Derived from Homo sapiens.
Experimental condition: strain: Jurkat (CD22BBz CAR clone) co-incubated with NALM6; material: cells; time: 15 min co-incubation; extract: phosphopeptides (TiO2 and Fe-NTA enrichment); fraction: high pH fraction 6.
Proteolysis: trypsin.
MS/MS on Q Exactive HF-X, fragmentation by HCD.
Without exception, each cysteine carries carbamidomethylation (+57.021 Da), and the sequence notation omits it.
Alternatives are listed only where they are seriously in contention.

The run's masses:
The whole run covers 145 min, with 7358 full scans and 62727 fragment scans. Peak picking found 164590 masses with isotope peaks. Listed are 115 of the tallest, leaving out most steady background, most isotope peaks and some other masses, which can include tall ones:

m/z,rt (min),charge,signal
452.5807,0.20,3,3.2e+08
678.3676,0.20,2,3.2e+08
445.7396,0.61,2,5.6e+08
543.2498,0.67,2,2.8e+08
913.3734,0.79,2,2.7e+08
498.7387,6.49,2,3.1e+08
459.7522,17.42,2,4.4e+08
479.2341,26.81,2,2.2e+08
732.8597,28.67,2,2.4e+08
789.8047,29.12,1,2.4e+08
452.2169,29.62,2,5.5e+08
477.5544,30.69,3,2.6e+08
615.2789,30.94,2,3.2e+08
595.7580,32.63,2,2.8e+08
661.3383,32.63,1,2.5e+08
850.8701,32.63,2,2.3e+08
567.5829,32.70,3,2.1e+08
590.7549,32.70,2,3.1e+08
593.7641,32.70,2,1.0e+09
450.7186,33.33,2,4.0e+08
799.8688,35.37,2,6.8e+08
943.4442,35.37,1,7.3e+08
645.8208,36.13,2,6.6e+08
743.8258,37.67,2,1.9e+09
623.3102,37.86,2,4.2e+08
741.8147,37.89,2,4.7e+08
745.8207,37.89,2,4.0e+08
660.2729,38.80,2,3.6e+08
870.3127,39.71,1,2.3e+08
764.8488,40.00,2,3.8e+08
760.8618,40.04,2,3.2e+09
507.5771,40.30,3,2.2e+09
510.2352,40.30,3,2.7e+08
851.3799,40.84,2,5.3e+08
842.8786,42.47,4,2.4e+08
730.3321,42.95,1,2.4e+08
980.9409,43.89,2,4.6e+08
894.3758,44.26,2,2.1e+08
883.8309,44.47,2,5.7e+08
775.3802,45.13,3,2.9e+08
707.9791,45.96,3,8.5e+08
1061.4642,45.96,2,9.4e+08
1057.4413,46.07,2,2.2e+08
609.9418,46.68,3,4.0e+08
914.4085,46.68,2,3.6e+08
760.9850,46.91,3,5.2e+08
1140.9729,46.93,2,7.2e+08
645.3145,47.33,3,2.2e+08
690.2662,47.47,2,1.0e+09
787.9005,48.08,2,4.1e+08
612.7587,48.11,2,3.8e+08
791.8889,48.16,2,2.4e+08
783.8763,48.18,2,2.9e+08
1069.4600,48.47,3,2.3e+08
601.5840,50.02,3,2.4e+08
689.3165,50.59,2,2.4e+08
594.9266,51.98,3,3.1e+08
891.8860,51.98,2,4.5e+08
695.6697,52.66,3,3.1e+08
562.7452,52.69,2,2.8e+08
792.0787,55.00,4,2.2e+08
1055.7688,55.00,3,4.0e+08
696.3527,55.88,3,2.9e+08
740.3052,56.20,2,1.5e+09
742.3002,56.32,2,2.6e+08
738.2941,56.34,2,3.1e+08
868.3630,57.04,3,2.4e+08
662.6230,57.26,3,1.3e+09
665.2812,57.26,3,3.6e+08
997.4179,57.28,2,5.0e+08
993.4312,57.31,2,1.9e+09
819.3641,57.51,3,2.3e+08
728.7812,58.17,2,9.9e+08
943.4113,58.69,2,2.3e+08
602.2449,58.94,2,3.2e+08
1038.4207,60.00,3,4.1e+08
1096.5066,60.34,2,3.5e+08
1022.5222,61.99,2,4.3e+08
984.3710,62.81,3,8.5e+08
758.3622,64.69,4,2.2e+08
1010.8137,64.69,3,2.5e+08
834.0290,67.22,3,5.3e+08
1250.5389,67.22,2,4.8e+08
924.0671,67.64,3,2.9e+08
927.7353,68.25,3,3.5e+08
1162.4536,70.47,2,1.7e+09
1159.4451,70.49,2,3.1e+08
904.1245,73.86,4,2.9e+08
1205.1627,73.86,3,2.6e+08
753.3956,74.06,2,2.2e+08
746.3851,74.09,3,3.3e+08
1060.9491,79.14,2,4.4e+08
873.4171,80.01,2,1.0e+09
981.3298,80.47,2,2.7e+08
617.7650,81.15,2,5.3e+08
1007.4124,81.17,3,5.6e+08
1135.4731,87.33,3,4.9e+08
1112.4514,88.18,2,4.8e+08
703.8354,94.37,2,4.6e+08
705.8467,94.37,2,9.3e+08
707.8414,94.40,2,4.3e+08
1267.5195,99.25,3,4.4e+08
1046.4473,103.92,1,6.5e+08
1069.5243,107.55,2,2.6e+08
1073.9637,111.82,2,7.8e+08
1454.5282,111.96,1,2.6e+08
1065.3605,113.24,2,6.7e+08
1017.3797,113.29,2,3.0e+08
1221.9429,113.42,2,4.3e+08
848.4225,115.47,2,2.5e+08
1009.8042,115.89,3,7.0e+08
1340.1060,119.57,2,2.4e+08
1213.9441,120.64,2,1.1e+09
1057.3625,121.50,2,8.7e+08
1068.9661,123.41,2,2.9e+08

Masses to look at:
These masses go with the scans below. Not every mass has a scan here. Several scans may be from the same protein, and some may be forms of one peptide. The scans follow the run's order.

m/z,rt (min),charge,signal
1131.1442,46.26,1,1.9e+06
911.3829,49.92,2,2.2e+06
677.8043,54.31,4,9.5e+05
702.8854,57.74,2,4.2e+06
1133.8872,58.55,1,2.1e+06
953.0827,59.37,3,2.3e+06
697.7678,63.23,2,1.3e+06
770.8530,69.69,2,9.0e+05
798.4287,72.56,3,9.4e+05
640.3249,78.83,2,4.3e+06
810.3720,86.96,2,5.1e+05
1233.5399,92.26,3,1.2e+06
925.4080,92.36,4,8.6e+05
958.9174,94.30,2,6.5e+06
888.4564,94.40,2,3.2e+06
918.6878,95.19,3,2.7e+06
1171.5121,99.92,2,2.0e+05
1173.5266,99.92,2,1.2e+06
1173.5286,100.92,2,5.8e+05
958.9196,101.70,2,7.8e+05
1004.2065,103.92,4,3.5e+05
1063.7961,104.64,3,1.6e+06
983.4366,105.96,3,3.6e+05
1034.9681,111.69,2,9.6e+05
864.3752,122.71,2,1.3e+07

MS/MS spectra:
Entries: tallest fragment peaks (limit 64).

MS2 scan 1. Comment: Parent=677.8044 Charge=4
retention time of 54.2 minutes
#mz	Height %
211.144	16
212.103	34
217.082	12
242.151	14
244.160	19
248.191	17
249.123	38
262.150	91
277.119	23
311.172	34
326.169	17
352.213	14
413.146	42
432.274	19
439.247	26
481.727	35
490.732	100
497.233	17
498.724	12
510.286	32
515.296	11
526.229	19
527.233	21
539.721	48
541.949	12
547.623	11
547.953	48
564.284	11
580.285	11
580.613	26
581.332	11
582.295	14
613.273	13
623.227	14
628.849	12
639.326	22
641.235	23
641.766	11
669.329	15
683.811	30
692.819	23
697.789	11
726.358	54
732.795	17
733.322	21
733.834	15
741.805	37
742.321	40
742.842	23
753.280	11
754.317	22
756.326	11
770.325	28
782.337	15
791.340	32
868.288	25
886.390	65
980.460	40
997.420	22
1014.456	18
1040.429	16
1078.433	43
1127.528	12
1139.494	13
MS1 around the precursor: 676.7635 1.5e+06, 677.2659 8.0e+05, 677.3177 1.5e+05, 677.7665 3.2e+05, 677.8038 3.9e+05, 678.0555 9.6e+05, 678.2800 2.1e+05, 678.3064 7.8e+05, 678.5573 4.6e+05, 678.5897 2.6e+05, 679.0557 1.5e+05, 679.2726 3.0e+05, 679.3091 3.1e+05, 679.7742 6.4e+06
Interpreted peaks:
b2-H2O 244.160
y3 352.213
y4 439.247
y9-H2O++ 498.724
y5 510.286
y16+++ 613.273
y6 639.326
b12-H3PO4++ 692.819
y7 726.358
b12-H2O++ 732.795
b12++ 741.805
b13-H2O++ 782.337
b13++ 791.340
y8 886.390
y9-NH3 997.420
y9 1014.456
y10 1127.528
Match: EK(+4.03)T(+79.97)PPFSHCDQAVLQCSEASSNK(+4.03) (likely) or EK(+4.03)TPPFS(+79.97)HCDQAVLQCSEASSNK(+4.03) (unlikely)

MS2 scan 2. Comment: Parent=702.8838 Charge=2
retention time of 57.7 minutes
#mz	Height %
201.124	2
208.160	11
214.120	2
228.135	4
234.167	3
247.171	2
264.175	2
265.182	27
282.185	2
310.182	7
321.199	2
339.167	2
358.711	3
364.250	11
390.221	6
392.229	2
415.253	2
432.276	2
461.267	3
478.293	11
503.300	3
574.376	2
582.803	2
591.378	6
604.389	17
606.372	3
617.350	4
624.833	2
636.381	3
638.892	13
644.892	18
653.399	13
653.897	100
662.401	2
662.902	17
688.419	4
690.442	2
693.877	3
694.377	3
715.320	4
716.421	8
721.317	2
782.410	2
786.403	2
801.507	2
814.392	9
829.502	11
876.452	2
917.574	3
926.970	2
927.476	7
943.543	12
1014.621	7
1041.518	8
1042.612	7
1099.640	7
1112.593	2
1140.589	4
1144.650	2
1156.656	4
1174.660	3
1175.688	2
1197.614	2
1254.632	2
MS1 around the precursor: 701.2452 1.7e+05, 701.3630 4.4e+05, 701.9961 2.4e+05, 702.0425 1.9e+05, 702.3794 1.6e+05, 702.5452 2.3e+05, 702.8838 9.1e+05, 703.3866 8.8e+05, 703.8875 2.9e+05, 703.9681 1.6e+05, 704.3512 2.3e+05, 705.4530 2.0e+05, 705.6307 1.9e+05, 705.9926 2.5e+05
Interpreted peaks:
y2 208.160
internal NV 214.120
internal LN 228.135
b2 234.167
y3-H2O 247.171
y3 265.182
b3 321.199
b7-H3PO4++ 358.711
y4 364.250
b4-H3PO4 390.221
b8-H3PO4++ 415.253
y5-NH3 461.267
y5 478.293
b5-H3PO4 503.300
y6 591.378
b6-H3PO4 617.350
precursor-H3PO4++ 653.897
y7 690.442
precursor-H2O++ 693.877
precursor-NH3++ 694.377
b6 715.320
b7-H3PO4 716.421
a7 786.403
b7 814.392
b8-H3PO4 829.502
y9 917.574
b8 927.476
b9-H3PO4 943.543
b9 1041.518
b10-H3PO4 1042.612
b11-H3PO4 1099.640
a10 1112.593
b10 1140.589
b12-H3PO4 1156.656
b11 1197.614
b12 1254.632
Match: R(+6.02)ASS(+79.97)LNVLNVGGK(+4.03) (probable)

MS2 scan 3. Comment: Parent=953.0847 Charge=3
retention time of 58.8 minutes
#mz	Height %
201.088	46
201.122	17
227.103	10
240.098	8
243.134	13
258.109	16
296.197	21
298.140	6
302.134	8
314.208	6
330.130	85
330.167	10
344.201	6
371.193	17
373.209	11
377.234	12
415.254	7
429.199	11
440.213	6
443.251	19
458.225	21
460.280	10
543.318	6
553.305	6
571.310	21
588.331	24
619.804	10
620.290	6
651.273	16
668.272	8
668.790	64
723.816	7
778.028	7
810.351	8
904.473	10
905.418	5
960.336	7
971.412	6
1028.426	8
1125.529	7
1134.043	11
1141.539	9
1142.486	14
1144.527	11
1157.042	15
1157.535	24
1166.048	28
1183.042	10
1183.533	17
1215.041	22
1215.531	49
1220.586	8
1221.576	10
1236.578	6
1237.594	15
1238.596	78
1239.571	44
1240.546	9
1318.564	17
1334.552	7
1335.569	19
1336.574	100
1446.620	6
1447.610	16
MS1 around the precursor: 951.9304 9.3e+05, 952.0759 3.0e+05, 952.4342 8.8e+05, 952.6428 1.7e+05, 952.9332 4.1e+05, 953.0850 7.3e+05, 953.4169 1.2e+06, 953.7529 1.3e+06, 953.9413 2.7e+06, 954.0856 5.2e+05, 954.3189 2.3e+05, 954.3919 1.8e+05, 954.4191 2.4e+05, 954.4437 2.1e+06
Interpreted peaks:
b2 201.088
a3 302.134
b3 330.130
y3 373.209
b4 429.199
y21-H3PO4++ 1166.048
Match: (+42.01)-SAEVPEAASAEEQKEM(+15.99)EDKVTS(+79.97)PEK (possible) or (+42.01)-SAEVPEAASAEEQKEM(+15.99)EDKVT(+79.97)SPEK (unlikely)

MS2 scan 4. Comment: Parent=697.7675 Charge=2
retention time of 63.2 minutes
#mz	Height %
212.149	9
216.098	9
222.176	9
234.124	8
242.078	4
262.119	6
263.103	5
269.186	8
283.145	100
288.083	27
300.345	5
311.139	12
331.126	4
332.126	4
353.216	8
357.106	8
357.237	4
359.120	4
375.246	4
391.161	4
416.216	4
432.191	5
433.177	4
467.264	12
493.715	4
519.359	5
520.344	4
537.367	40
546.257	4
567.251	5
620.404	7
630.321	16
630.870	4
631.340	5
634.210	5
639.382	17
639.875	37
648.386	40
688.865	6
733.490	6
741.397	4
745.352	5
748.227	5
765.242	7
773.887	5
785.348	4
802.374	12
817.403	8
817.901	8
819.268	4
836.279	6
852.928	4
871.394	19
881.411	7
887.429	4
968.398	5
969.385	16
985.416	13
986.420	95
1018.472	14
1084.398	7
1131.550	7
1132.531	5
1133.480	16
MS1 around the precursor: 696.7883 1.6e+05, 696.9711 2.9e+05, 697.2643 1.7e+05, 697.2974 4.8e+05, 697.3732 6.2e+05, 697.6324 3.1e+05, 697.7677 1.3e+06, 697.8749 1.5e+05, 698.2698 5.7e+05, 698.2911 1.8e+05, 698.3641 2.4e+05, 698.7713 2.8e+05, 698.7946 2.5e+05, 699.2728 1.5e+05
Interpreted peaks:
y2 222.176
internal FD 263.103
a2 283.145
b2 311.139
y3 353.216
y4 467.264
y9-H3PO4++ 493.715
y10-H3PO4++ 567.251
y5 630.321
y6 745.352
y7-NH3 785.348
y7 802.374
y8-H3PO4 871.394
y8 969.385
y9-H3PO4 986.420
y9 1084.398
y10-H3PO4 1133.480
Match: YFDS(+79.97)GDYNMAK(+4.03) (confident)

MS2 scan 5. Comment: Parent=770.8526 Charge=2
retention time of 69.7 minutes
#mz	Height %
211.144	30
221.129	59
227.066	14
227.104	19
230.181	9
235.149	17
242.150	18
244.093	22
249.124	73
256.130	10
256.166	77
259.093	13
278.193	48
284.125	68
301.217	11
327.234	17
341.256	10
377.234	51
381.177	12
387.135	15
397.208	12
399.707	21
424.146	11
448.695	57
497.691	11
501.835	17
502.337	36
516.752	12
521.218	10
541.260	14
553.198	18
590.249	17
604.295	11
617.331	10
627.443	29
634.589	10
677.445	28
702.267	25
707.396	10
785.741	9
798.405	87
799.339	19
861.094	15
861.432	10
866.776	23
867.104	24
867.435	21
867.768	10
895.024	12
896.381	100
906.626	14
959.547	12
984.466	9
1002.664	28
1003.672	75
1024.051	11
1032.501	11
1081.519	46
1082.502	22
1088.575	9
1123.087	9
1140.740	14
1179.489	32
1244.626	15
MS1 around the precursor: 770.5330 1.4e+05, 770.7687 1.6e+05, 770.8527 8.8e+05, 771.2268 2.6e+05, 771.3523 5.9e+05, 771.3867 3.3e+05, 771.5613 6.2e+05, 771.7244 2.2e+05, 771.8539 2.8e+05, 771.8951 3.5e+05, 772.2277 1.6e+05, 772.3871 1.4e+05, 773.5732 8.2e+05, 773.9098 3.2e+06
Interpreted peaks:
a2 221.129
b2 249.124
y2 278.193
internal PGE 284.125
internal PGEP 381.177
internal LPGE 397.208
y7-H3PO4++ 399.707
y7++ 448.695
y10-H3PO4++ 541.260
y10++ 590.249
y5-H3PO4 604.295
y5 702.267
y7-H3PO4 798.405
y6 799.339
y7 896.381
y9-H3PO4 984.466
y10-H3PO4 1081.519
y10 1179.489
Match: TFLPGEPPPCS(+79.97)PR(+6.02) (confident)

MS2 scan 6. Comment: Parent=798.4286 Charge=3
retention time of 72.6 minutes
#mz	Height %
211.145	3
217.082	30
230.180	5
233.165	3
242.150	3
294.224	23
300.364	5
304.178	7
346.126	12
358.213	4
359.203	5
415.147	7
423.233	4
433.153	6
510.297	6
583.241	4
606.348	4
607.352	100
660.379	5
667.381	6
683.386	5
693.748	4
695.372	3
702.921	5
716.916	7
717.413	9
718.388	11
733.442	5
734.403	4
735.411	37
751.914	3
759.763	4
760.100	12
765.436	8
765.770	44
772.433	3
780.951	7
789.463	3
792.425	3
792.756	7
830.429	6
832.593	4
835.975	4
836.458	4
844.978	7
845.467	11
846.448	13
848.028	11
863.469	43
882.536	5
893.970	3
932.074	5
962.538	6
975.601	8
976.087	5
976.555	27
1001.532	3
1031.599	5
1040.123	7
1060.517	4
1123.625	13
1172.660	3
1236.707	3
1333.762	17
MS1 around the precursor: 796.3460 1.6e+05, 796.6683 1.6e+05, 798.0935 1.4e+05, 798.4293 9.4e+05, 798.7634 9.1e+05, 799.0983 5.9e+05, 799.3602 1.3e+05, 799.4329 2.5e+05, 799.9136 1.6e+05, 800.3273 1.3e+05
Interpreted peaks:
internal PL 211.145
b2 217.082
internal PK(+4.03) 230.180
internal LQ 242.150
y2 294.224
y5++ 304.178
b3 346.126
internal PLF 358.213
y6-H2O++ 359.203
b4-H2O 415.147
y7-H2O++ 423.233
b4 433.153
y4 510.297
y5 607.352
b12-H3PO4++ 660.379
y11++ 667.381
y17+++ 683.386
b13-H3PO4++ 716.916
b13-H3PO4++ 13C 717.413
y6-NH3 718.388
y12++ 733.442
y6 735.411
precursor-H3PO4+++ 765.770
b14-H3PO4++ 780.951
precursor-H2O+++ 792.425
precursor-NH3+++ 792.756
b8-H3PO4 830.429
b15-H3PO4++ 844.978
y7-H2O 845.467
y7-NH3 846.448
y14++ 848.028
y7 863.469
y15-H3PO4++ 882.536
b15++ 893.970
y16-H3PO4++ 932.074
b9-H3PO4 962.538
y17-H3PO4++ 975.601
y8 976.555
b18-H3PO4++ 1001.532
y18-H3PO4++ 1040.123
b9 1060.517
y9 1123.625
y10 1236.707
y11 1333.762
Match: SEESVS(+79.97)PK(+4.03)K(+4.03)PLFLQQPSELR(+6.02) (confident)

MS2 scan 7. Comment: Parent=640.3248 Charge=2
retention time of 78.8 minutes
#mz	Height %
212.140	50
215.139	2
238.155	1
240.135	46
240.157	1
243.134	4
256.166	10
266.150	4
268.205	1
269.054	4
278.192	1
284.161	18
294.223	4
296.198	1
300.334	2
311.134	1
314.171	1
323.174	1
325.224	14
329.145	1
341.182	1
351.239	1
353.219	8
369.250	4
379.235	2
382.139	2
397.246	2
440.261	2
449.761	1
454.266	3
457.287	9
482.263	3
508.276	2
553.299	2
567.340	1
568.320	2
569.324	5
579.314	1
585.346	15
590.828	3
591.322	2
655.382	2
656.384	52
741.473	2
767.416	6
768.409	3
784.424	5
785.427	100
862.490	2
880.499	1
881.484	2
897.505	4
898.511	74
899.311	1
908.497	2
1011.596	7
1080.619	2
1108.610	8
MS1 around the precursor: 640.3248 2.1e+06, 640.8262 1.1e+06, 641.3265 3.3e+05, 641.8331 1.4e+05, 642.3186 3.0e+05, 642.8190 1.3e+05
Interpreted peaks:
internal IE-CO 215.139
internal IE 243.134
b2 269.054
b3-H3PO4 284.161
y2 294.223
internal EAQ-H2O 311.134
internal IEA 314.171
internal EAQ 329.145
b3 382.139
b4-H3PO4 397.246
y3-NH3 440.261
y7++ 449.761
y3 457.287
y4-H2O 567.340
y4-NH3 568.320
y4 585.346
y5 656.384
y6-H2O 767.416
y6 785.427
y7-H2O 880.499
y7-NH3 881.484
y7 898.511
y8 1011.596
y9-H3PO4 1080.619
Match: TS(+79.97)IIEAQYLR(+6.02) (probable) or T(+79.97)SIIEAQYLR(+6.02) (unlikely)

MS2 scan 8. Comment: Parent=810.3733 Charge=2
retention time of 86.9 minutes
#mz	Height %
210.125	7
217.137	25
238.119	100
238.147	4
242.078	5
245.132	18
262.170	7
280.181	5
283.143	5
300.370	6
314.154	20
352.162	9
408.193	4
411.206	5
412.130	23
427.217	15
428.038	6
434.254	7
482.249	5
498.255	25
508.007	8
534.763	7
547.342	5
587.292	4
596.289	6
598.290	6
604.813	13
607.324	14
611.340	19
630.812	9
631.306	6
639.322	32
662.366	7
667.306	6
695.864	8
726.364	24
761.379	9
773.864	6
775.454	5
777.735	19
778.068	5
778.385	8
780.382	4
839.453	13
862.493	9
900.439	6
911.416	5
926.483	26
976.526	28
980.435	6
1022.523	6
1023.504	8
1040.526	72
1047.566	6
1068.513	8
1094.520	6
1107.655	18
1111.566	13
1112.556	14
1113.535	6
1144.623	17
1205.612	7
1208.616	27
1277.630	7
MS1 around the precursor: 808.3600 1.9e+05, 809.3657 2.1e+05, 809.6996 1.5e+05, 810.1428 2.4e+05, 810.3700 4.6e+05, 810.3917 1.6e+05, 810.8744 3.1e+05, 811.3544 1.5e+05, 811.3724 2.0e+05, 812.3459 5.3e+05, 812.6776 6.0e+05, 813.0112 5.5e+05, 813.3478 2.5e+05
Interpreted peaks:
a2 217.137
b2 245.132
y2-H2O 262.170
y2 280.181
internal PAN 283.143
b3-H3PO4 314.154
b4-H3PO4 411.206
b3 412.130
y3 427.217
y4-CH4SO 434.254
b5-H3PO4 482.249
y4 498.255
y5-CH4SO 547.342
b6-H3PO4 596.289
y11++ 604.813
y5 611.340
y12-H3PO4++ 639.322
y6-CH4SO 662.366
y13-H3PO4++ 695.864
y6 726.364
precursor-H3PO4++ 761.379
y7-CH4SO 775.454
y7 839.453
y8 926.483
y9-CH4SO 976.526
y9-H2O 1022.523
y9-NH3 1023.504
y9 1040.526
y10-CH4SO 1047.566
y10 1111.566
y11-CH4SO 1144.623
y11 1208.616
y12-H3PO4 1277.630
Match: MLS(+79.97)PANSLDIAM(+15.99)EK(+4.03) (confident)

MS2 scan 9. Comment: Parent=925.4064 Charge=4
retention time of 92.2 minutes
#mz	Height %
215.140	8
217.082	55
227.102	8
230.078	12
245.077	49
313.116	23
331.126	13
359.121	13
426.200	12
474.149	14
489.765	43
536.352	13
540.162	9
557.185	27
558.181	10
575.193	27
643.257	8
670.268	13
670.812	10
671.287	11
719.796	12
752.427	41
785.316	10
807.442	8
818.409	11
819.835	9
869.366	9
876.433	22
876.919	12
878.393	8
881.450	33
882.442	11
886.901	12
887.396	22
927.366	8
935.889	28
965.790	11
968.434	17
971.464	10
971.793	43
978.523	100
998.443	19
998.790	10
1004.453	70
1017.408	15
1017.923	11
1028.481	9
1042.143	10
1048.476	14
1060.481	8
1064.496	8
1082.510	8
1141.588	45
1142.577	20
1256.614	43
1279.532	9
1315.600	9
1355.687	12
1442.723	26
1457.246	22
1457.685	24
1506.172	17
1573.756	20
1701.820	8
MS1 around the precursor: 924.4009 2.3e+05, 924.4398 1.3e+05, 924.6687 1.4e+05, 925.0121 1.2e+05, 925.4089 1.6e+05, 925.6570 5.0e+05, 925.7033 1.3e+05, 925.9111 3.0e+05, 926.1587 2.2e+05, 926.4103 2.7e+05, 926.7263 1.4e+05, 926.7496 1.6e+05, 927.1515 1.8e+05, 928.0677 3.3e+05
Interpreted peaks:
internal TI 215.140
a2 217.082
internal PE 227.102
internal ND 230.078
b2 245.077
a3 331.126
b3 359.121
b4 474.149
y8++ 489.765
y4 536.352
b5-H2O 557.185
b5 575.193
b6-H2O 670.268
y6 752.427
y8 978.523
y25+++ 1004.453
y26+++ 1042.143
y17++ 1048.476
y9 1141.588
y10 1256.614
b22++ 1279.532
y22-H3PO4++ 1315.600
y11 1355.687
y12 1442.723
y25++ 1506.172
y13 1573.756
y14 1701.820
Match: DENDTIPSVDTSR(+6.02)S(+79.97)PCHQMSVDYPESEEILR(+6.02) (likely) or DENDTIPSVDTS(+79.97)R(+6.02)SPCHQMSVDYPESEEILR(+6.02) (unlikely) or DENDTIPSVDT(+79.97)SR(+6.02)SPCHQMSVDYPESEEILR(+6.02) (unlikely) or DENDTIPS(+79.97)VDTSR(+6.02)SPCHQMSVDYPESEEILR(+6.02) (unlikely)

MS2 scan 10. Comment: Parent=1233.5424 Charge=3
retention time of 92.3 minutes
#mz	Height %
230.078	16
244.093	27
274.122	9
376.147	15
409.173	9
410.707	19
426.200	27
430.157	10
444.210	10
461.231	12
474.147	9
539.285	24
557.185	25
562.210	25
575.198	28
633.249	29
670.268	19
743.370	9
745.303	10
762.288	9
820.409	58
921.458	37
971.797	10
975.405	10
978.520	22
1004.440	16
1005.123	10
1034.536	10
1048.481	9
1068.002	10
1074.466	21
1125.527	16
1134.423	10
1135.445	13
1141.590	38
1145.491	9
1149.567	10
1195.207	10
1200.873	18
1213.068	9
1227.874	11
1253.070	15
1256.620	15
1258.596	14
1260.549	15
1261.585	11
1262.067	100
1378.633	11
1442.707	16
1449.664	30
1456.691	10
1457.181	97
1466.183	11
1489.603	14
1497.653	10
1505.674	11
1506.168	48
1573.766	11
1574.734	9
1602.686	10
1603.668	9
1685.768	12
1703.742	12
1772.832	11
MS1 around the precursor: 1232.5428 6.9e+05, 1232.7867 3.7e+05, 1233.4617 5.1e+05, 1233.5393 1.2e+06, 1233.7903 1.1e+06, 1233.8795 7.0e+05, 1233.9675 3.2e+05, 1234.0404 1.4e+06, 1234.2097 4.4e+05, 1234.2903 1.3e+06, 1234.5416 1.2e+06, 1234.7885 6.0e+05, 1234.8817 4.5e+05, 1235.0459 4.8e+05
Interpreted peaks:
internal NDTI 444.210
b4 474.147
b5-H2O 557.185
b5 575.198
b6-H2O 670.268
y8 978.520
y17++ 1048.481
y9 1141.590
y30+++ 1195.207
precursor-H3PO4+++ 1200.873
precursor-NH3+++ 1227.874
y10 1256.620
y12 1442.707
y25-H3PO4++ 1457.181
y25-NH3++ 1497.653
b14-H3PO4 1505.674
y25++ 1506.168
y13 1573.766
b14 1603.668
Match: DENDTIPSVDTSR(+6.02)S(+79.97)PCHQMSVDYPESEEILR(+6.02) (possible) or DENDTIPS(+79.97)VDTSR(+6.02)SPCHQMSVDYPESEEILR(+6.02) (unlikely) or DENDTIPSVDTS(+79.97)R(+6.02)SPCHQMSVDYPESEEILR(+6.02) (unlikely) or DENDTIPSVDT(+79.97)SR(+6.02)SPCHQMSVDYPESEEILR(+6.02) (unlikely)

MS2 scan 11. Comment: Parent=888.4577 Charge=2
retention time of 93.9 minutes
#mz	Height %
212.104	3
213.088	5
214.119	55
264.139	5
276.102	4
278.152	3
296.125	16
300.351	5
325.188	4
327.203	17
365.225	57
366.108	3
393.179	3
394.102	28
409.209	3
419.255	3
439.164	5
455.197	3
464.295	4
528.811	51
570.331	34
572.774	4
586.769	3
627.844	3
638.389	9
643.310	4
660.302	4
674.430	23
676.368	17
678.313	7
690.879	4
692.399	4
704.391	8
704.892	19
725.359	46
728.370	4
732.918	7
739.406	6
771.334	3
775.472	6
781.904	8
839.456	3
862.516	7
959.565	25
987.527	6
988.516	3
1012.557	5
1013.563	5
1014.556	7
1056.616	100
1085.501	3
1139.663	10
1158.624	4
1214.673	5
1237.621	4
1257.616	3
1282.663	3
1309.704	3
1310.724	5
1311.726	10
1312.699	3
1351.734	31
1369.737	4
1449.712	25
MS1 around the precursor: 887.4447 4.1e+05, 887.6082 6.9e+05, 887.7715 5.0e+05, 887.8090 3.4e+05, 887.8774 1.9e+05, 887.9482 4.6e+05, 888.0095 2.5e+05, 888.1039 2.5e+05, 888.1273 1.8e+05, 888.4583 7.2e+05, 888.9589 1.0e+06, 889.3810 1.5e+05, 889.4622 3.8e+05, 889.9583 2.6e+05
Interpreted peaks:
internal PD 213.088
b2 214.119
b3 327.203
y3 365.225
internal PDT(+79.97) 394.102
y4 464.295
y10++ 528.811
y11-H3PO4++ 570.331
y12-H3PO4++ 627.844
y6 674.430
y13-H3PO4++ 676.368
y13++ 725.359
y14-H3PO4++ 732.918
y7 775.472
y14++ 781.904
y8 862.516
y9 959.565
y10 1056.616
y11-H3PO4 1139.663
y11 1237.621
y13-H3PO4 1351.734
y13 1449.712
Match: NVIPDT(+79.97)PPSTPLVPSR(+6.02) (confident)

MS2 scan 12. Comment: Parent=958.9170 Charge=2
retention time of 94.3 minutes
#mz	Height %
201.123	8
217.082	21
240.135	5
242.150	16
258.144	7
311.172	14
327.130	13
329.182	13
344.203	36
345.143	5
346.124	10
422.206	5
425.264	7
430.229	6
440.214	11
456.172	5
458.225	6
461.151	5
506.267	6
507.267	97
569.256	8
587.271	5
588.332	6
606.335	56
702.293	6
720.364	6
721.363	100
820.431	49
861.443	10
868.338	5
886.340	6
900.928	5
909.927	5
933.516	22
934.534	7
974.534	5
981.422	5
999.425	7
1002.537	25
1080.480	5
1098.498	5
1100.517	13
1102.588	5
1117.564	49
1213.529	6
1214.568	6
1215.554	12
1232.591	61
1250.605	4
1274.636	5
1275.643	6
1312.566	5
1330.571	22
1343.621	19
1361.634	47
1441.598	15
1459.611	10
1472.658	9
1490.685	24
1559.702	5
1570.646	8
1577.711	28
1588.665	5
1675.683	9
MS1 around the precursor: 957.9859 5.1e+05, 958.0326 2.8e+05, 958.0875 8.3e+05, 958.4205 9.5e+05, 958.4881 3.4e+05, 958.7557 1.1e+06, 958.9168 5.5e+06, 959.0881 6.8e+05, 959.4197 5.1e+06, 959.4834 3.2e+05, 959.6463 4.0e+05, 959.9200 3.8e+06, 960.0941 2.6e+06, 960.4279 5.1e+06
Interpreted peaks:
internal LS 201.123
internal SE 217.082
internal GLS-H2O 240.135
b3 242.150
internal GLS 258.144
b4-H2O 311.172
b4 329.182
y2 344.203
internal SEE 346.124
a5 430.229
b5-H2O 440.214
b5 458.225
internal SEED 461.151
y3 507.267
b6-H2O 569.256
b6 587.271
y4 606.335
b7 702.293
y5 721.363
y6 820.431
b9-H3PO4 886.340
precursor-H3PO4++ 909.927
y7 933.516
b10-H3PO4 999.425
y8-H3PO4 1002.537
b11-H3PO4 1098.498
y8 1100.517
y9-H3PO4 1117.564
b12-H3PO4 1213.529
y10-H3PO4 1232.591
y10 1330.571
y11-H3PO4 1361.634
y11-H2O 1441.598
y11 1459.611
y12-H3PO4 1490.685
y12-H2O 1570.646
y13-H3PO4 1577.711
y12 1588.665
y13 1675.683
Match: AGLSEEDDS(+79.97)LVDVYYR(+6.02) (confident)

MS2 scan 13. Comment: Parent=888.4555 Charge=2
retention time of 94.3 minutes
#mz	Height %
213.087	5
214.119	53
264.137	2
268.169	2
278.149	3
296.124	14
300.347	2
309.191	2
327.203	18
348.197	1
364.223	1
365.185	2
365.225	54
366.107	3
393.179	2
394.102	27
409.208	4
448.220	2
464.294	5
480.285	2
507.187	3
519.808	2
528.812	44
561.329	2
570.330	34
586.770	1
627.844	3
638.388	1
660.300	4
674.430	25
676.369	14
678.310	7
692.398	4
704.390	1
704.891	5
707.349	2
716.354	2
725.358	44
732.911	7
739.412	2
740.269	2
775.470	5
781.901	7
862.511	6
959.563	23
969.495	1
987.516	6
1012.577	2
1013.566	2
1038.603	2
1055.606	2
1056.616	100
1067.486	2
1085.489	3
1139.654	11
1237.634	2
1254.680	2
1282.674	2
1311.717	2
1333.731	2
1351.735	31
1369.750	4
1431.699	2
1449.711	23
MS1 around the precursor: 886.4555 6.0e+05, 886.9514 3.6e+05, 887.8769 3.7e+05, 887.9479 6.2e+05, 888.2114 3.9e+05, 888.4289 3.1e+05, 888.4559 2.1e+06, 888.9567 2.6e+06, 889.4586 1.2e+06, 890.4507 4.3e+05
The same precursor as scan 11 and at about the same time. Recurring here: scan 11's y8, y9, y10, y10++, y11, y13, y13++ and y14++.
Interpreted peaks:
internal PD 213.087
b2 214.119
y2 268.169
b3-H2O 309.191
b3 327.203
y3-NH3 348.197
y3 365.225
internal PDT(+79.97) 394.102
y4 464.294
y9++ 480.285
internal IPDT(+79.97) 507.187
y10-H2O++ 519.808
y10++ 528.812
y11-H3PO4++ 570.330
y12-H3PO4++ 627.844
y6 674.430
y13-H3PO4++ 676.369
y13-H2O++ 716.354
y13++ 725.358
y14-H3PO4++ 732.911
y7 775.470
y14++ 781.901
y8 862.511
y9 959.563
y10-H2O 1038.603
y10 1056.616
y11-H3PO4 1139.654
y11 1237.634
y12-H3PO4 1254.680
y13-H3PO4 1351.735
y13-H2O 1431.699
y13 1449.711
Match: NVIPDT(+79.97)PPSTPLVPSR(+6.02) (confident)

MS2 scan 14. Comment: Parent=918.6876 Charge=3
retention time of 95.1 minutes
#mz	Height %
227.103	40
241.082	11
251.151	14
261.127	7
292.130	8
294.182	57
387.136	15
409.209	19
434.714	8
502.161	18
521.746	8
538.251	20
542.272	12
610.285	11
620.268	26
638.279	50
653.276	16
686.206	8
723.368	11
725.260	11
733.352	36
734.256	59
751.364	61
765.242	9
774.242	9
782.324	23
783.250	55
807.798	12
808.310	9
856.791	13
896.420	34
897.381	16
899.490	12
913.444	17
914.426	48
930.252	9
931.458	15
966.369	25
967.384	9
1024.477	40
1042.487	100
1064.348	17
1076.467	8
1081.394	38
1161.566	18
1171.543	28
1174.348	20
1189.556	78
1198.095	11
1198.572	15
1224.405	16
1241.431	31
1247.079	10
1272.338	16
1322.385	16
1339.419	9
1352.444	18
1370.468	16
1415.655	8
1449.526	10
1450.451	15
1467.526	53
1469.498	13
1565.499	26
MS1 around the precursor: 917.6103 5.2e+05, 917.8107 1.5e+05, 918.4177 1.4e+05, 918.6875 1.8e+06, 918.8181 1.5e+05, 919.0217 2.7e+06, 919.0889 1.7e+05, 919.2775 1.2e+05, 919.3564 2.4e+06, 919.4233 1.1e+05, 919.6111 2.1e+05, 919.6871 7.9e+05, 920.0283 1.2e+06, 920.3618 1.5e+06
Interpreted peaks:
internal PE 227.103
b2-H2O 241.082
internal IH 251.151
internal YQ 292.130
y2 294.182
internal PEC 387.136
y3 409.209
internal PECD 502.161
b8++ 521.746
y4 538.251
internal HIYQ 542.272
a5 610.285
b5-H2O 620.268
b5 638.279
y5 653.276
a6 723.368
b6-H2O 733.352
b6 751.364
y12-H2O++ 774.242
y6 782.324
y12++ 783.250
y13-H3PO4++ 807.798
y13++ 856.791
b7-H2O 896.420
b7 914.426
y8-H3PO4 966.369
b8-H2O 1024.477
b8 1042.487
y8 1064.348
y9-H3PO4 1081.394
a9 1161.566
b9-H2O 1171.543
b9 1189.556
y10-H3PO4 1241.431
y10-NH3 1322.385
y11-H3PO4 1370.468
b11 1415.655
y11-H2O 1450.451
y12-H3PO4 1467.526
y12 1565.499
Match: EEEIHIYQFPECDS(+79.97)DEDEDFK (confident)

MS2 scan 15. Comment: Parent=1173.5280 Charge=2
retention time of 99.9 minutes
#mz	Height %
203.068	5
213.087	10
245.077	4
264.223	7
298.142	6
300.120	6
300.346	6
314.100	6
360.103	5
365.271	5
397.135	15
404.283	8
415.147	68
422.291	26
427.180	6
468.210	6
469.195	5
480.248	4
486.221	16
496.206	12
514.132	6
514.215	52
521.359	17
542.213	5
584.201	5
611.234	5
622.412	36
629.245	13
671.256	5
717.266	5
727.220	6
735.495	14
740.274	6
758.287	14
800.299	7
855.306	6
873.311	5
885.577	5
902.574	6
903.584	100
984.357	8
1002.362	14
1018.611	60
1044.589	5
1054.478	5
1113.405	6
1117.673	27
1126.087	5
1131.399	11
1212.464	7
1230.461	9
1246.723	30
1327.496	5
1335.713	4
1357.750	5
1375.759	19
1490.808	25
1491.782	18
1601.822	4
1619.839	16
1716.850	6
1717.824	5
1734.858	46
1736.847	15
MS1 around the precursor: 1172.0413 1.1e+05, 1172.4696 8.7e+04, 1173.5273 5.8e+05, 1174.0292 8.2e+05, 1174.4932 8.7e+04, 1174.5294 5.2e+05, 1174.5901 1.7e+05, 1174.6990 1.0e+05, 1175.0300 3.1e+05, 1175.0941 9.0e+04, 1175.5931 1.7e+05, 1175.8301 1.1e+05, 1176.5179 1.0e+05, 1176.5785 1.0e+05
Interpreted peaks:
b2 203.068
internal DP 213.087
internal DE 245.077
y2 264.223
b3-H2O 314.100
internal DED 360.103
y3 365.271
y4-H2O 404.283
b4-H3PO4 415.147
y4 422.291
b5-H3PO4 514.215
y5 521.359
y6 622.412
b6-H3PO4 629.245
b6 727.220
y7 735.495
b7-H3PO4 758.287
b8-H3PO4 873.311
y9-H2O 885.577
y9 903.584
b9-H3PO4 1002.362
y10 1018.611
y11 1117.673
b10-H3PO4 1131.399
b11-H3PO4 1230.461
y12 1246.723
y13-H2O 1357.750
y13 1375.759
y14 1490.808
y15-H2O 1601.822
y15 1619.839
y16-H2O 1716.850
y16-NH3 1717.824
y16 1734.858
Match: DSET(+79.97)VDEDEEVDPALTVGTIK(+4.03) (probable) or DS(+79.97)ETVDEDEEVDPALTVGTIK(+4.03) (unlikely)

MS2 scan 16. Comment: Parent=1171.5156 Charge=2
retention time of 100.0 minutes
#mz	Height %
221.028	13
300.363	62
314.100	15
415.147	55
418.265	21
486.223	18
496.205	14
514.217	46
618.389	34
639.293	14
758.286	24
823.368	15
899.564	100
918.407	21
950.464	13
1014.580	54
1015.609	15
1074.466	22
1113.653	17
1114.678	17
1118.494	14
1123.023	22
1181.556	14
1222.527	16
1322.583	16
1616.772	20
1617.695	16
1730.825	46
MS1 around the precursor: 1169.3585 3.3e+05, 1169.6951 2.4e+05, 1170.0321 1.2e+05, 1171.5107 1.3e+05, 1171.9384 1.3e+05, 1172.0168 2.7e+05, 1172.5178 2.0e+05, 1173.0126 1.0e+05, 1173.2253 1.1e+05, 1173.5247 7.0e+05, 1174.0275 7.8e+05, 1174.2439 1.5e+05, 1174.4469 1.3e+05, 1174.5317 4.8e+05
Relative to scan 15, the neutral mass is about 4.02 Da lighter. Moved by the same mass: scan 15's y4 to 418.265, y6 to 618.389, y9 to 899.564, y10 to 1014.580, y11 to 1113.653.
Interpreted peaks:
b3-H3PO4 314.100
b4-H3PO4 415.147
y4 418.265
b5-H3PO4 514.217
y6 618.389
b7-H3PO4 758.286
y9 899.564
y10 1014.580
y11 1113.653
y16 1730.825
Match: DS(+79.97)ETVDEDEEVDPALTVGTIK (possible) or DSET(+79.97)VDEDEEVDPALTVGTIK (unlikely)

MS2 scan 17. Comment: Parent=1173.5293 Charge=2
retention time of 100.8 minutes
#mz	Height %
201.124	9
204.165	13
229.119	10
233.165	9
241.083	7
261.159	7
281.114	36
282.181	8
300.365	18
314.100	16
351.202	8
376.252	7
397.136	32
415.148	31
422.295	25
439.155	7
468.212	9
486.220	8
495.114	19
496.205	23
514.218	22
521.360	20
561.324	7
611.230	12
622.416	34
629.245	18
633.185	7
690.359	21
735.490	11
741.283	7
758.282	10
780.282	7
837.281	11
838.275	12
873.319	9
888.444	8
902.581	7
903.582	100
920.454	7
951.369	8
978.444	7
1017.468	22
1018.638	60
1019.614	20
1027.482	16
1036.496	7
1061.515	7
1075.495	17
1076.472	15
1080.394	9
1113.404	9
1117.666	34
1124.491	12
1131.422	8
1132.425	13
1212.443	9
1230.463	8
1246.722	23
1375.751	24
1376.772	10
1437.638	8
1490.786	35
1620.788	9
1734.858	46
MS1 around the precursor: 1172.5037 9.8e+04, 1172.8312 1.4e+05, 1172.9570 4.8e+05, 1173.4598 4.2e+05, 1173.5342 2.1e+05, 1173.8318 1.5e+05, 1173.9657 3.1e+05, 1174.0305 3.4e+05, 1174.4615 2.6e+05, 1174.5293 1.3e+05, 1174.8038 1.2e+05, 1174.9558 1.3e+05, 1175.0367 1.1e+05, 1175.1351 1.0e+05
The same precursor as scan 15. A modification may sit on another residue here, which would move the fragments between the two sites. Recurring here: scan 15's y6, y7, y9, y11, y12, y13, y14 and y16.
Interpreted peaks:
internal TV 201.124
internal EV 229.119
internal PAL 282.181
b3-H3PO4 314.100
b4-H3PO4 415.148
y4 422.295
b4-H2O 495.114
b5-H3PO4 514.218
y5 521.360
y6 622.416
b6-H3PO4 629.245
y7 735.490
b7-H3PO4 758.282
b8-H3PO4 873.319
y9 903.582
y11 1117.666
b11-H3PO4 1230.463
y12 1246.722
y13 1375.751
y14 1490.786
y16 1734.858
Match: DS(+79.97)ETVDEDEEVDPALTVGTIK(+4.03) (probable) or DSET(+79.97)VDEDEEVDPALTVGTIK(+4.03) (unlikely)

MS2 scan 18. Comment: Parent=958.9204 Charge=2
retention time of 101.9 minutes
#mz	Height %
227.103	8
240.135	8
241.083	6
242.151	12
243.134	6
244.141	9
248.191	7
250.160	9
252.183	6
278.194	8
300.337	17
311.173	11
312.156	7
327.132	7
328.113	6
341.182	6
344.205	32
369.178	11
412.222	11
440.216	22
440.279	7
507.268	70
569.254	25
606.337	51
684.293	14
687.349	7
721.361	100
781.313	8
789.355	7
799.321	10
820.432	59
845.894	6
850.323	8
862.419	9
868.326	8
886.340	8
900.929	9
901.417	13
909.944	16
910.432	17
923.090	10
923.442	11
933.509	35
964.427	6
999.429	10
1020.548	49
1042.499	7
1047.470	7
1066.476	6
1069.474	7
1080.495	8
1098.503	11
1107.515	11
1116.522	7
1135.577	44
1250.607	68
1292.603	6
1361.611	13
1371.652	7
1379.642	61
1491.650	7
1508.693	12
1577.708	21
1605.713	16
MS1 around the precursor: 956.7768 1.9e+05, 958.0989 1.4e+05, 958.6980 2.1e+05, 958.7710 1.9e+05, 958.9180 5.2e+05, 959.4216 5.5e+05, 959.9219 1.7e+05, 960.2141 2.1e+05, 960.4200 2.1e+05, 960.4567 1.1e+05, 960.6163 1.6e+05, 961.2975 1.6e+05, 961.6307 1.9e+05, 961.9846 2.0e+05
The same precursor as scan 12, but 8 min later. A modification may sit on another residue here, which would move the fragments between the two sites. Recurring here: that scan's b3, y2, y3, y4, y5, y6 and y7.
Interpreted peaks:
b3 242.151
b4-H3PO4 311.173
y2 344.205
b5-H3PO4 440.216
y3 507.268
b6-H3PO4 569.254
y4 606.337
b7-H3PO4 684.293
y5 721.361
y13-H3PO4++ 789.355
b8-H3PO4 799.321
y6 820.432
y14-H3PO4++ 845.894
b9-H3PO4 886.340
y7 933.509
b10-H3PO4 999.429
y8 1020.548
b11-H3PO4 1098.503
y9 1135.577
y10 1250.607
y11 1379.642
y12-NH3 1491.650
y12 1508.693
y13-H3PO4 1577.708
Match: AGLS(+79.97)EEDDSLVDVYYR(+6.02) (confident)

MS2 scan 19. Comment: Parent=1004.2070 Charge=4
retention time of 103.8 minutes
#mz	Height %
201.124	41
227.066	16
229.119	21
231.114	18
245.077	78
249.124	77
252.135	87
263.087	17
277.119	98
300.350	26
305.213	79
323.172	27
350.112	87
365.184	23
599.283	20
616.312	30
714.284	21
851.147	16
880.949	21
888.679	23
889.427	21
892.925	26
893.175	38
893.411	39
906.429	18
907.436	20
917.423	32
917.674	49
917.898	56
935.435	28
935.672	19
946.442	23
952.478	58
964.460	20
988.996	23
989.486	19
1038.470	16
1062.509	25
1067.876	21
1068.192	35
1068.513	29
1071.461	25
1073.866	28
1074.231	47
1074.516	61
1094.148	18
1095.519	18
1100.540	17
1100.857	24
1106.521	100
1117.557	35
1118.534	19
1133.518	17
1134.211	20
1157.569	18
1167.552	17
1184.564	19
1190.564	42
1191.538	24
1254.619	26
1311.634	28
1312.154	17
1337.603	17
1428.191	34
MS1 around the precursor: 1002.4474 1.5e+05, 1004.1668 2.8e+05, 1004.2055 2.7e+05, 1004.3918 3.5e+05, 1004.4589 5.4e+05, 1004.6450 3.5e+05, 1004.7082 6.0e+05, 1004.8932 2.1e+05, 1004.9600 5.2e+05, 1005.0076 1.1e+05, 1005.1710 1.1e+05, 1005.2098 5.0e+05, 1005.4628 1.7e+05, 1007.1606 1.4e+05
Interpreted peaks: nothing assigned
Match: no peptide assigned

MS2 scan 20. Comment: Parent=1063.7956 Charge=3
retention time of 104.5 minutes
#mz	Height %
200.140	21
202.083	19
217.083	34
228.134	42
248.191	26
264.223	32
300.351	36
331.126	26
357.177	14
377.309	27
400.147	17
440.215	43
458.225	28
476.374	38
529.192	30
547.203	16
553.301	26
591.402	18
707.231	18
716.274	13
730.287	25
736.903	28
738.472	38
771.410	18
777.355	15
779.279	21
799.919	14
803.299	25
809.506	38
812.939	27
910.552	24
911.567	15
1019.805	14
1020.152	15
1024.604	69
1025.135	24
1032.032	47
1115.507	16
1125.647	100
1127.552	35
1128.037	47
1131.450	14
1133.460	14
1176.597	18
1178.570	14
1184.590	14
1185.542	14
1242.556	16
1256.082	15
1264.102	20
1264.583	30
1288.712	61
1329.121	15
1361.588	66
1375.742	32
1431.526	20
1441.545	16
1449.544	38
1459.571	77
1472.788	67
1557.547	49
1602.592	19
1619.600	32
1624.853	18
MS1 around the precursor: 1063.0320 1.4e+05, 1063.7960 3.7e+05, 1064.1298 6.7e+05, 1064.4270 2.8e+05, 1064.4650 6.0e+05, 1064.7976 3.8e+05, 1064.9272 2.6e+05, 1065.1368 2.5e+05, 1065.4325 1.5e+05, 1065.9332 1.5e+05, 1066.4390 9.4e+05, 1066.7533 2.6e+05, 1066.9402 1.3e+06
Interpreted peaks:
internal NS 202.083
b2 217.083
y2 264.223
b3 331.126
y3 377.309
b4-H2O 400.147
y4 476.374
b5-H2O 529.192
b5 547.203
y5 591.402
b6 707.231
b13-H2O++ 716.274
y13++ 736.903
y6 738.472
y14-H3PO4++ 771.410
b7-NH3 803.299
y7 809.506
y8 910.552
y9 1024.604
y10 1125.647
b10 1131.450
y21++ 1185.542
y11 1288.712
y12 1375.742
b13-H2O 1431.526
b13 1449.544
y13 1472.788
b15-H3PO4 1619.600
Match: TDNSECISSHCGTTS(+79.97)PSYTNTAFDVLLK(+4.03) (probable)

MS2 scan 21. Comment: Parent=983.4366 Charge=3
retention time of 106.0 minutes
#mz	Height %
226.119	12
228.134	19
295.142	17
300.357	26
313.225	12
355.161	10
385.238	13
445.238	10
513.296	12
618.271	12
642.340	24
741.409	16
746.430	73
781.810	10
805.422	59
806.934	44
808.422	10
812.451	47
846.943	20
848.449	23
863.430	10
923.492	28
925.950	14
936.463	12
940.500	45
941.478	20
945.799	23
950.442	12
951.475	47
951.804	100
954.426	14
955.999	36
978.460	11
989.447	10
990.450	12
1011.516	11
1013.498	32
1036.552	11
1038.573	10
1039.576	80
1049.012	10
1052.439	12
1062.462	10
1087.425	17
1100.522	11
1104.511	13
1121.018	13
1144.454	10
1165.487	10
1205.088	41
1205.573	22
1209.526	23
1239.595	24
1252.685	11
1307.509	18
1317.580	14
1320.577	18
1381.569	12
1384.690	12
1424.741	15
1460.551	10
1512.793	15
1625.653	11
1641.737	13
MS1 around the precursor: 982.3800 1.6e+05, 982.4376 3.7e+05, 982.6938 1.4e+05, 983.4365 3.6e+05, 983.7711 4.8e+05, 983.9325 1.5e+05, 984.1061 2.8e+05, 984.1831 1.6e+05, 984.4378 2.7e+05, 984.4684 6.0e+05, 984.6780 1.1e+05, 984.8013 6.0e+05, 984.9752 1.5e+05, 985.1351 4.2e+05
Interpreted peaks:
y3 385.238
y4 513.296
b5-H3PO4 618.271
y5 642.340
y6 741.409
y7 812.451
y8 940.500
b9-H3PO4 989.447
b9-H3PO4 13C 990.450
y9 1039.576
b9 1087.425
b10 1144.454
b11-H3PO4 1209.526
y11 1252.685
b11 1307.509
y13 1424.741
Match: FYHS(+79.97)TGSLNGYGCGDNVVQAVEQYAK(+4.03) (possible) or FYHSTGS(+79.97)LNGYGCGDNVVQAVEQYAK(+4.03) (unlikely) or FYHST(+79.97)GSLNGYGCGDNVVQAVEQYAK(+4.03) (unlikely)

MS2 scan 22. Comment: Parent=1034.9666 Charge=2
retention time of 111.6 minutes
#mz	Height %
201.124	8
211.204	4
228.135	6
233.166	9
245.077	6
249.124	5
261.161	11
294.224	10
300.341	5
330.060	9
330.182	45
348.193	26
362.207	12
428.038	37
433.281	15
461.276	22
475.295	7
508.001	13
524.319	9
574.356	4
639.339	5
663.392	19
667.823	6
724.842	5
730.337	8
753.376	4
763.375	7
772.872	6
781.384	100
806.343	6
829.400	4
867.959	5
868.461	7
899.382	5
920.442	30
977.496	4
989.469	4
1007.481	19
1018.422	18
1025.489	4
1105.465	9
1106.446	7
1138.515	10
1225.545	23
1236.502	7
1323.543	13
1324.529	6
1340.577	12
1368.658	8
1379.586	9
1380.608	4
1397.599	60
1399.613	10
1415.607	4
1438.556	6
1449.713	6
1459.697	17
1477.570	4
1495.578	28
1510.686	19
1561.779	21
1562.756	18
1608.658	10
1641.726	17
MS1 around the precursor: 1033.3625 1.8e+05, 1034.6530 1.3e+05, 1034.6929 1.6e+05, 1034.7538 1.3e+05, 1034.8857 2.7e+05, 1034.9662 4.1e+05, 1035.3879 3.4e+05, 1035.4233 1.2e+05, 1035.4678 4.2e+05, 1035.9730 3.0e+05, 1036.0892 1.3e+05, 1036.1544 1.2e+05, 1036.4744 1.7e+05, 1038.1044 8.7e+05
Interpreted peaks:
b2 201.124
internal FL-CO 233.166
internal TF 249.124
internal FL 261.161
y2 294.224
b3-H2O 330.182
b3 348.193
internal TFL 362.207
a4 433.281
b4 461.276
internal TFLI 475.295
y4 524.319
b5 574.356
y5 639.339
y6 806.343
y8-H3PO4 920.442
y9-H3PO4 1007.481
y8 1018.422
y9 1105.465
y10-H3PO4 1138.515
y11-H3PO4 1225.545
y10 1236.502
y11 1323.543
y12-H3PO4 1340.577
y13-H3PO4 1397.599
y12 1438.556
y13-H2O 1477.570
y13 1495.578
y14-H3PO4 1510.686
y14 1608.658
Match: VTFLIGDSMSPDS(+79.97)DTELR(+6.02) (confident)

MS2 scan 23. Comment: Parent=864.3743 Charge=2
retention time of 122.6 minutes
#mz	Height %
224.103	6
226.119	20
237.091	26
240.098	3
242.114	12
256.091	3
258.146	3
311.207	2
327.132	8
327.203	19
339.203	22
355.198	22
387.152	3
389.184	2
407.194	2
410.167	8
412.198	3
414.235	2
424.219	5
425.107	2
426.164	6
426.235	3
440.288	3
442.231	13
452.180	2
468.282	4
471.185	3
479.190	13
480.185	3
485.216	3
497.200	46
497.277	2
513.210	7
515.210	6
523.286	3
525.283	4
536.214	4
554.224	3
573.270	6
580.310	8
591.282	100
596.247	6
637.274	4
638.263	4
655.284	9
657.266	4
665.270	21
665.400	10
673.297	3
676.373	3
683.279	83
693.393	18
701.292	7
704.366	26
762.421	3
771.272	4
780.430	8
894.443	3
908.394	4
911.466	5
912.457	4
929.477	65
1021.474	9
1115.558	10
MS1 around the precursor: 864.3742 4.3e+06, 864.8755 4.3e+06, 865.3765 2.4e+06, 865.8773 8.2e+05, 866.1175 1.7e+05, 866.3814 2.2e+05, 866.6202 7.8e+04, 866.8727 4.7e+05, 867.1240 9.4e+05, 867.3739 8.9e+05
Interpreted peaks:
internal PSG-H2O 224.103
y2 237.091
internal PSG 242.114
internal SGL 258.146
internal PQL 339.203
internal LPSG 355.198
b4-H3PO4 387.152
y4-H2O 389.184
y4 407.194
internal WPQ 412.198
internal S(+79.97)EGA 425.107
internal QLPS 426.235
internal PSGLS 442.231
b6-H3PO4 515.210
internal PQLPS 523.286
internal WPQL 525.283
y6-H2O 573.270
internal PQLPSG 580.310
y6 591.282
b7-H3PO4 701.292
y7 704.366
y9-H2O 911.466
y9-NH3 912.457
y9 929.477
y10 1115.558
Match: STS(+79.97)EGAWPQLPSGLSM (possible) or S(+79.97)TSEGAWPQLPSGLSM (unlikely) or ST(+79.97)SEGAWPQLPSGLSM (unlikely)

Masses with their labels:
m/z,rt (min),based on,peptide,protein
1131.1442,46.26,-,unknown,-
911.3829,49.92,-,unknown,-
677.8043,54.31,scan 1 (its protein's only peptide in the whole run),EK(+4.03)T(+79.97)PPFSHCDQAVLQCSEASSNK(+4.03) (site uncertain),AKAP11 (rests on one peptide)
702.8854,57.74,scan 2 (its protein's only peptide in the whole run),R(+6.02)ASS(+79.97)LNVLNVGGK(+4.03),KLC1 (or a close relative) (rests on one peptide)
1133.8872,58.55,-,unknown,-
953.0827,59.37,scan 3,(+42.01)-SAEVPEAASAEEQKEM(+15.99)EDKVTS(+79.97)PEK (uncertain),"ARPP19, if the peptide is right"
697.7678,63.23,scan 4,YFDS(+79.97)GDYNMAK(+4.03),ARPP19 (or a close relative)
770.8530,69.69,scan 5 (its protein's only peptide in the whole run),TFLPGEPPPCS(+79.97)PR(+6.02),BAHCC1 (rests on one peptide)
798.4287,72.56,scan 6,SEESVS(+79.97)PK(+4.03)K(+4.03)PLFLQQPSELR(+6.02),HIVEP1
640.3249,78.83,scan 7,TS(+79.97)IIEAQYLR(+6.02) (site uncertain),PDCD11
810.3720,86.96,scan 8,MLS(+79.97)PANSLDIAM(+15.99)EK(+4.03),HIVEP1
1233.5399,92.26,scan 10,DENDTIPSVDTSR(+6.02)S(+79.97)PCHQMSVDYPESEEILR(+6.02) (site uncertain),HIVEP1
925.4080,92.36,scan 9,DENDTIPSVDTSR(+6.02)S(+79.97)PCHQMSVDYPESEEILR(+6.02) (site uncertain),HIVEP1
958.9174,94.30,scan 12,AGLSEEDDS(+79.97)LVDVYYR(+6.02),PDCD11
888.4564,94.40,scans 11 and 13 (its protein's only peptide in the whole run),NVIPDT(+79.97)PPSTPLVPSR(+6.02),AKAP11 (rests on one peptide)
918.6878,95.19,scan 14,EEEIHIYQFPECDS(+79.97)DEDEDFK,SEPTIN1
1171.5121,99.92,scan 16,DS(+79.97)ETVDEDEEVDPALTVGTIK (site uncertain),PDCD11
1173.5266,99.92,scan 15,DSET(+79.97)VDEDEEVDPALTVGTIK(+4.03) (site uncertain),PDCD11
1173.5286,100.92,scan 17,DS(+79.97)ETVDEDEEVDPALTVGTIK(+4.03) (site uncertain),PDCD11
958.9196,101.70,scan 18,AGLS(+79.97)EEDDSLVDVYYR(+6.02),PDCD11
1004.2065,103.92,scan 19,unknown,-
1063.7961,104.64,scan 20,TDNSECISSHCGTTS(+79.97)PSYTNTAFDVLLK(+4.03),HIVEP1
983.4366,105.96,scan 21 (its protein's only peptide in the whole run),FYHS(+79.97)TGSLNGYGCGDNVVQAVEQYAK(+4.03) (site uncertain),AKAP11 (rests on one peptide)
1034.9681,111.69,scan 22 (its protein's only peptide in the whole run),VTFLIGDSMSPDS(+79.97)DTELR(+6.02),FNIP1 (rests on one peptide)
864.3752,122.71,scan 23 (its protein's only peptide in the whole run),STS(+79.97)EGAWPQLPSGLSM (site uncertain),GSDMD (rests on one peptide)

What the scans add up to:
- Scans 1, 11, 13 and 21: 3 peptides of A-kinase anchor protein 11 (AKAP11, Q9UKA4). These scans cover residues 913-935, 1095-1110 and 1520-1545 of its 1901 residues.
- Scans 6, 8, 9, 10 and 20: 4 peptides of Zinc finger protein 40 (HIVEP1, P15822). These scans cover residues 125-144, 174-201, 1747-1760 and 2284-2314 of its 2718 residues.
- Scans 7, 12, 15, 16, 17 and 18: 3 peptides of Protein RRP5 homolog (PDCD11, Q14690). These scans cover residues 437-446, 1009-1029 and 1490-1505 of its 1871 residues.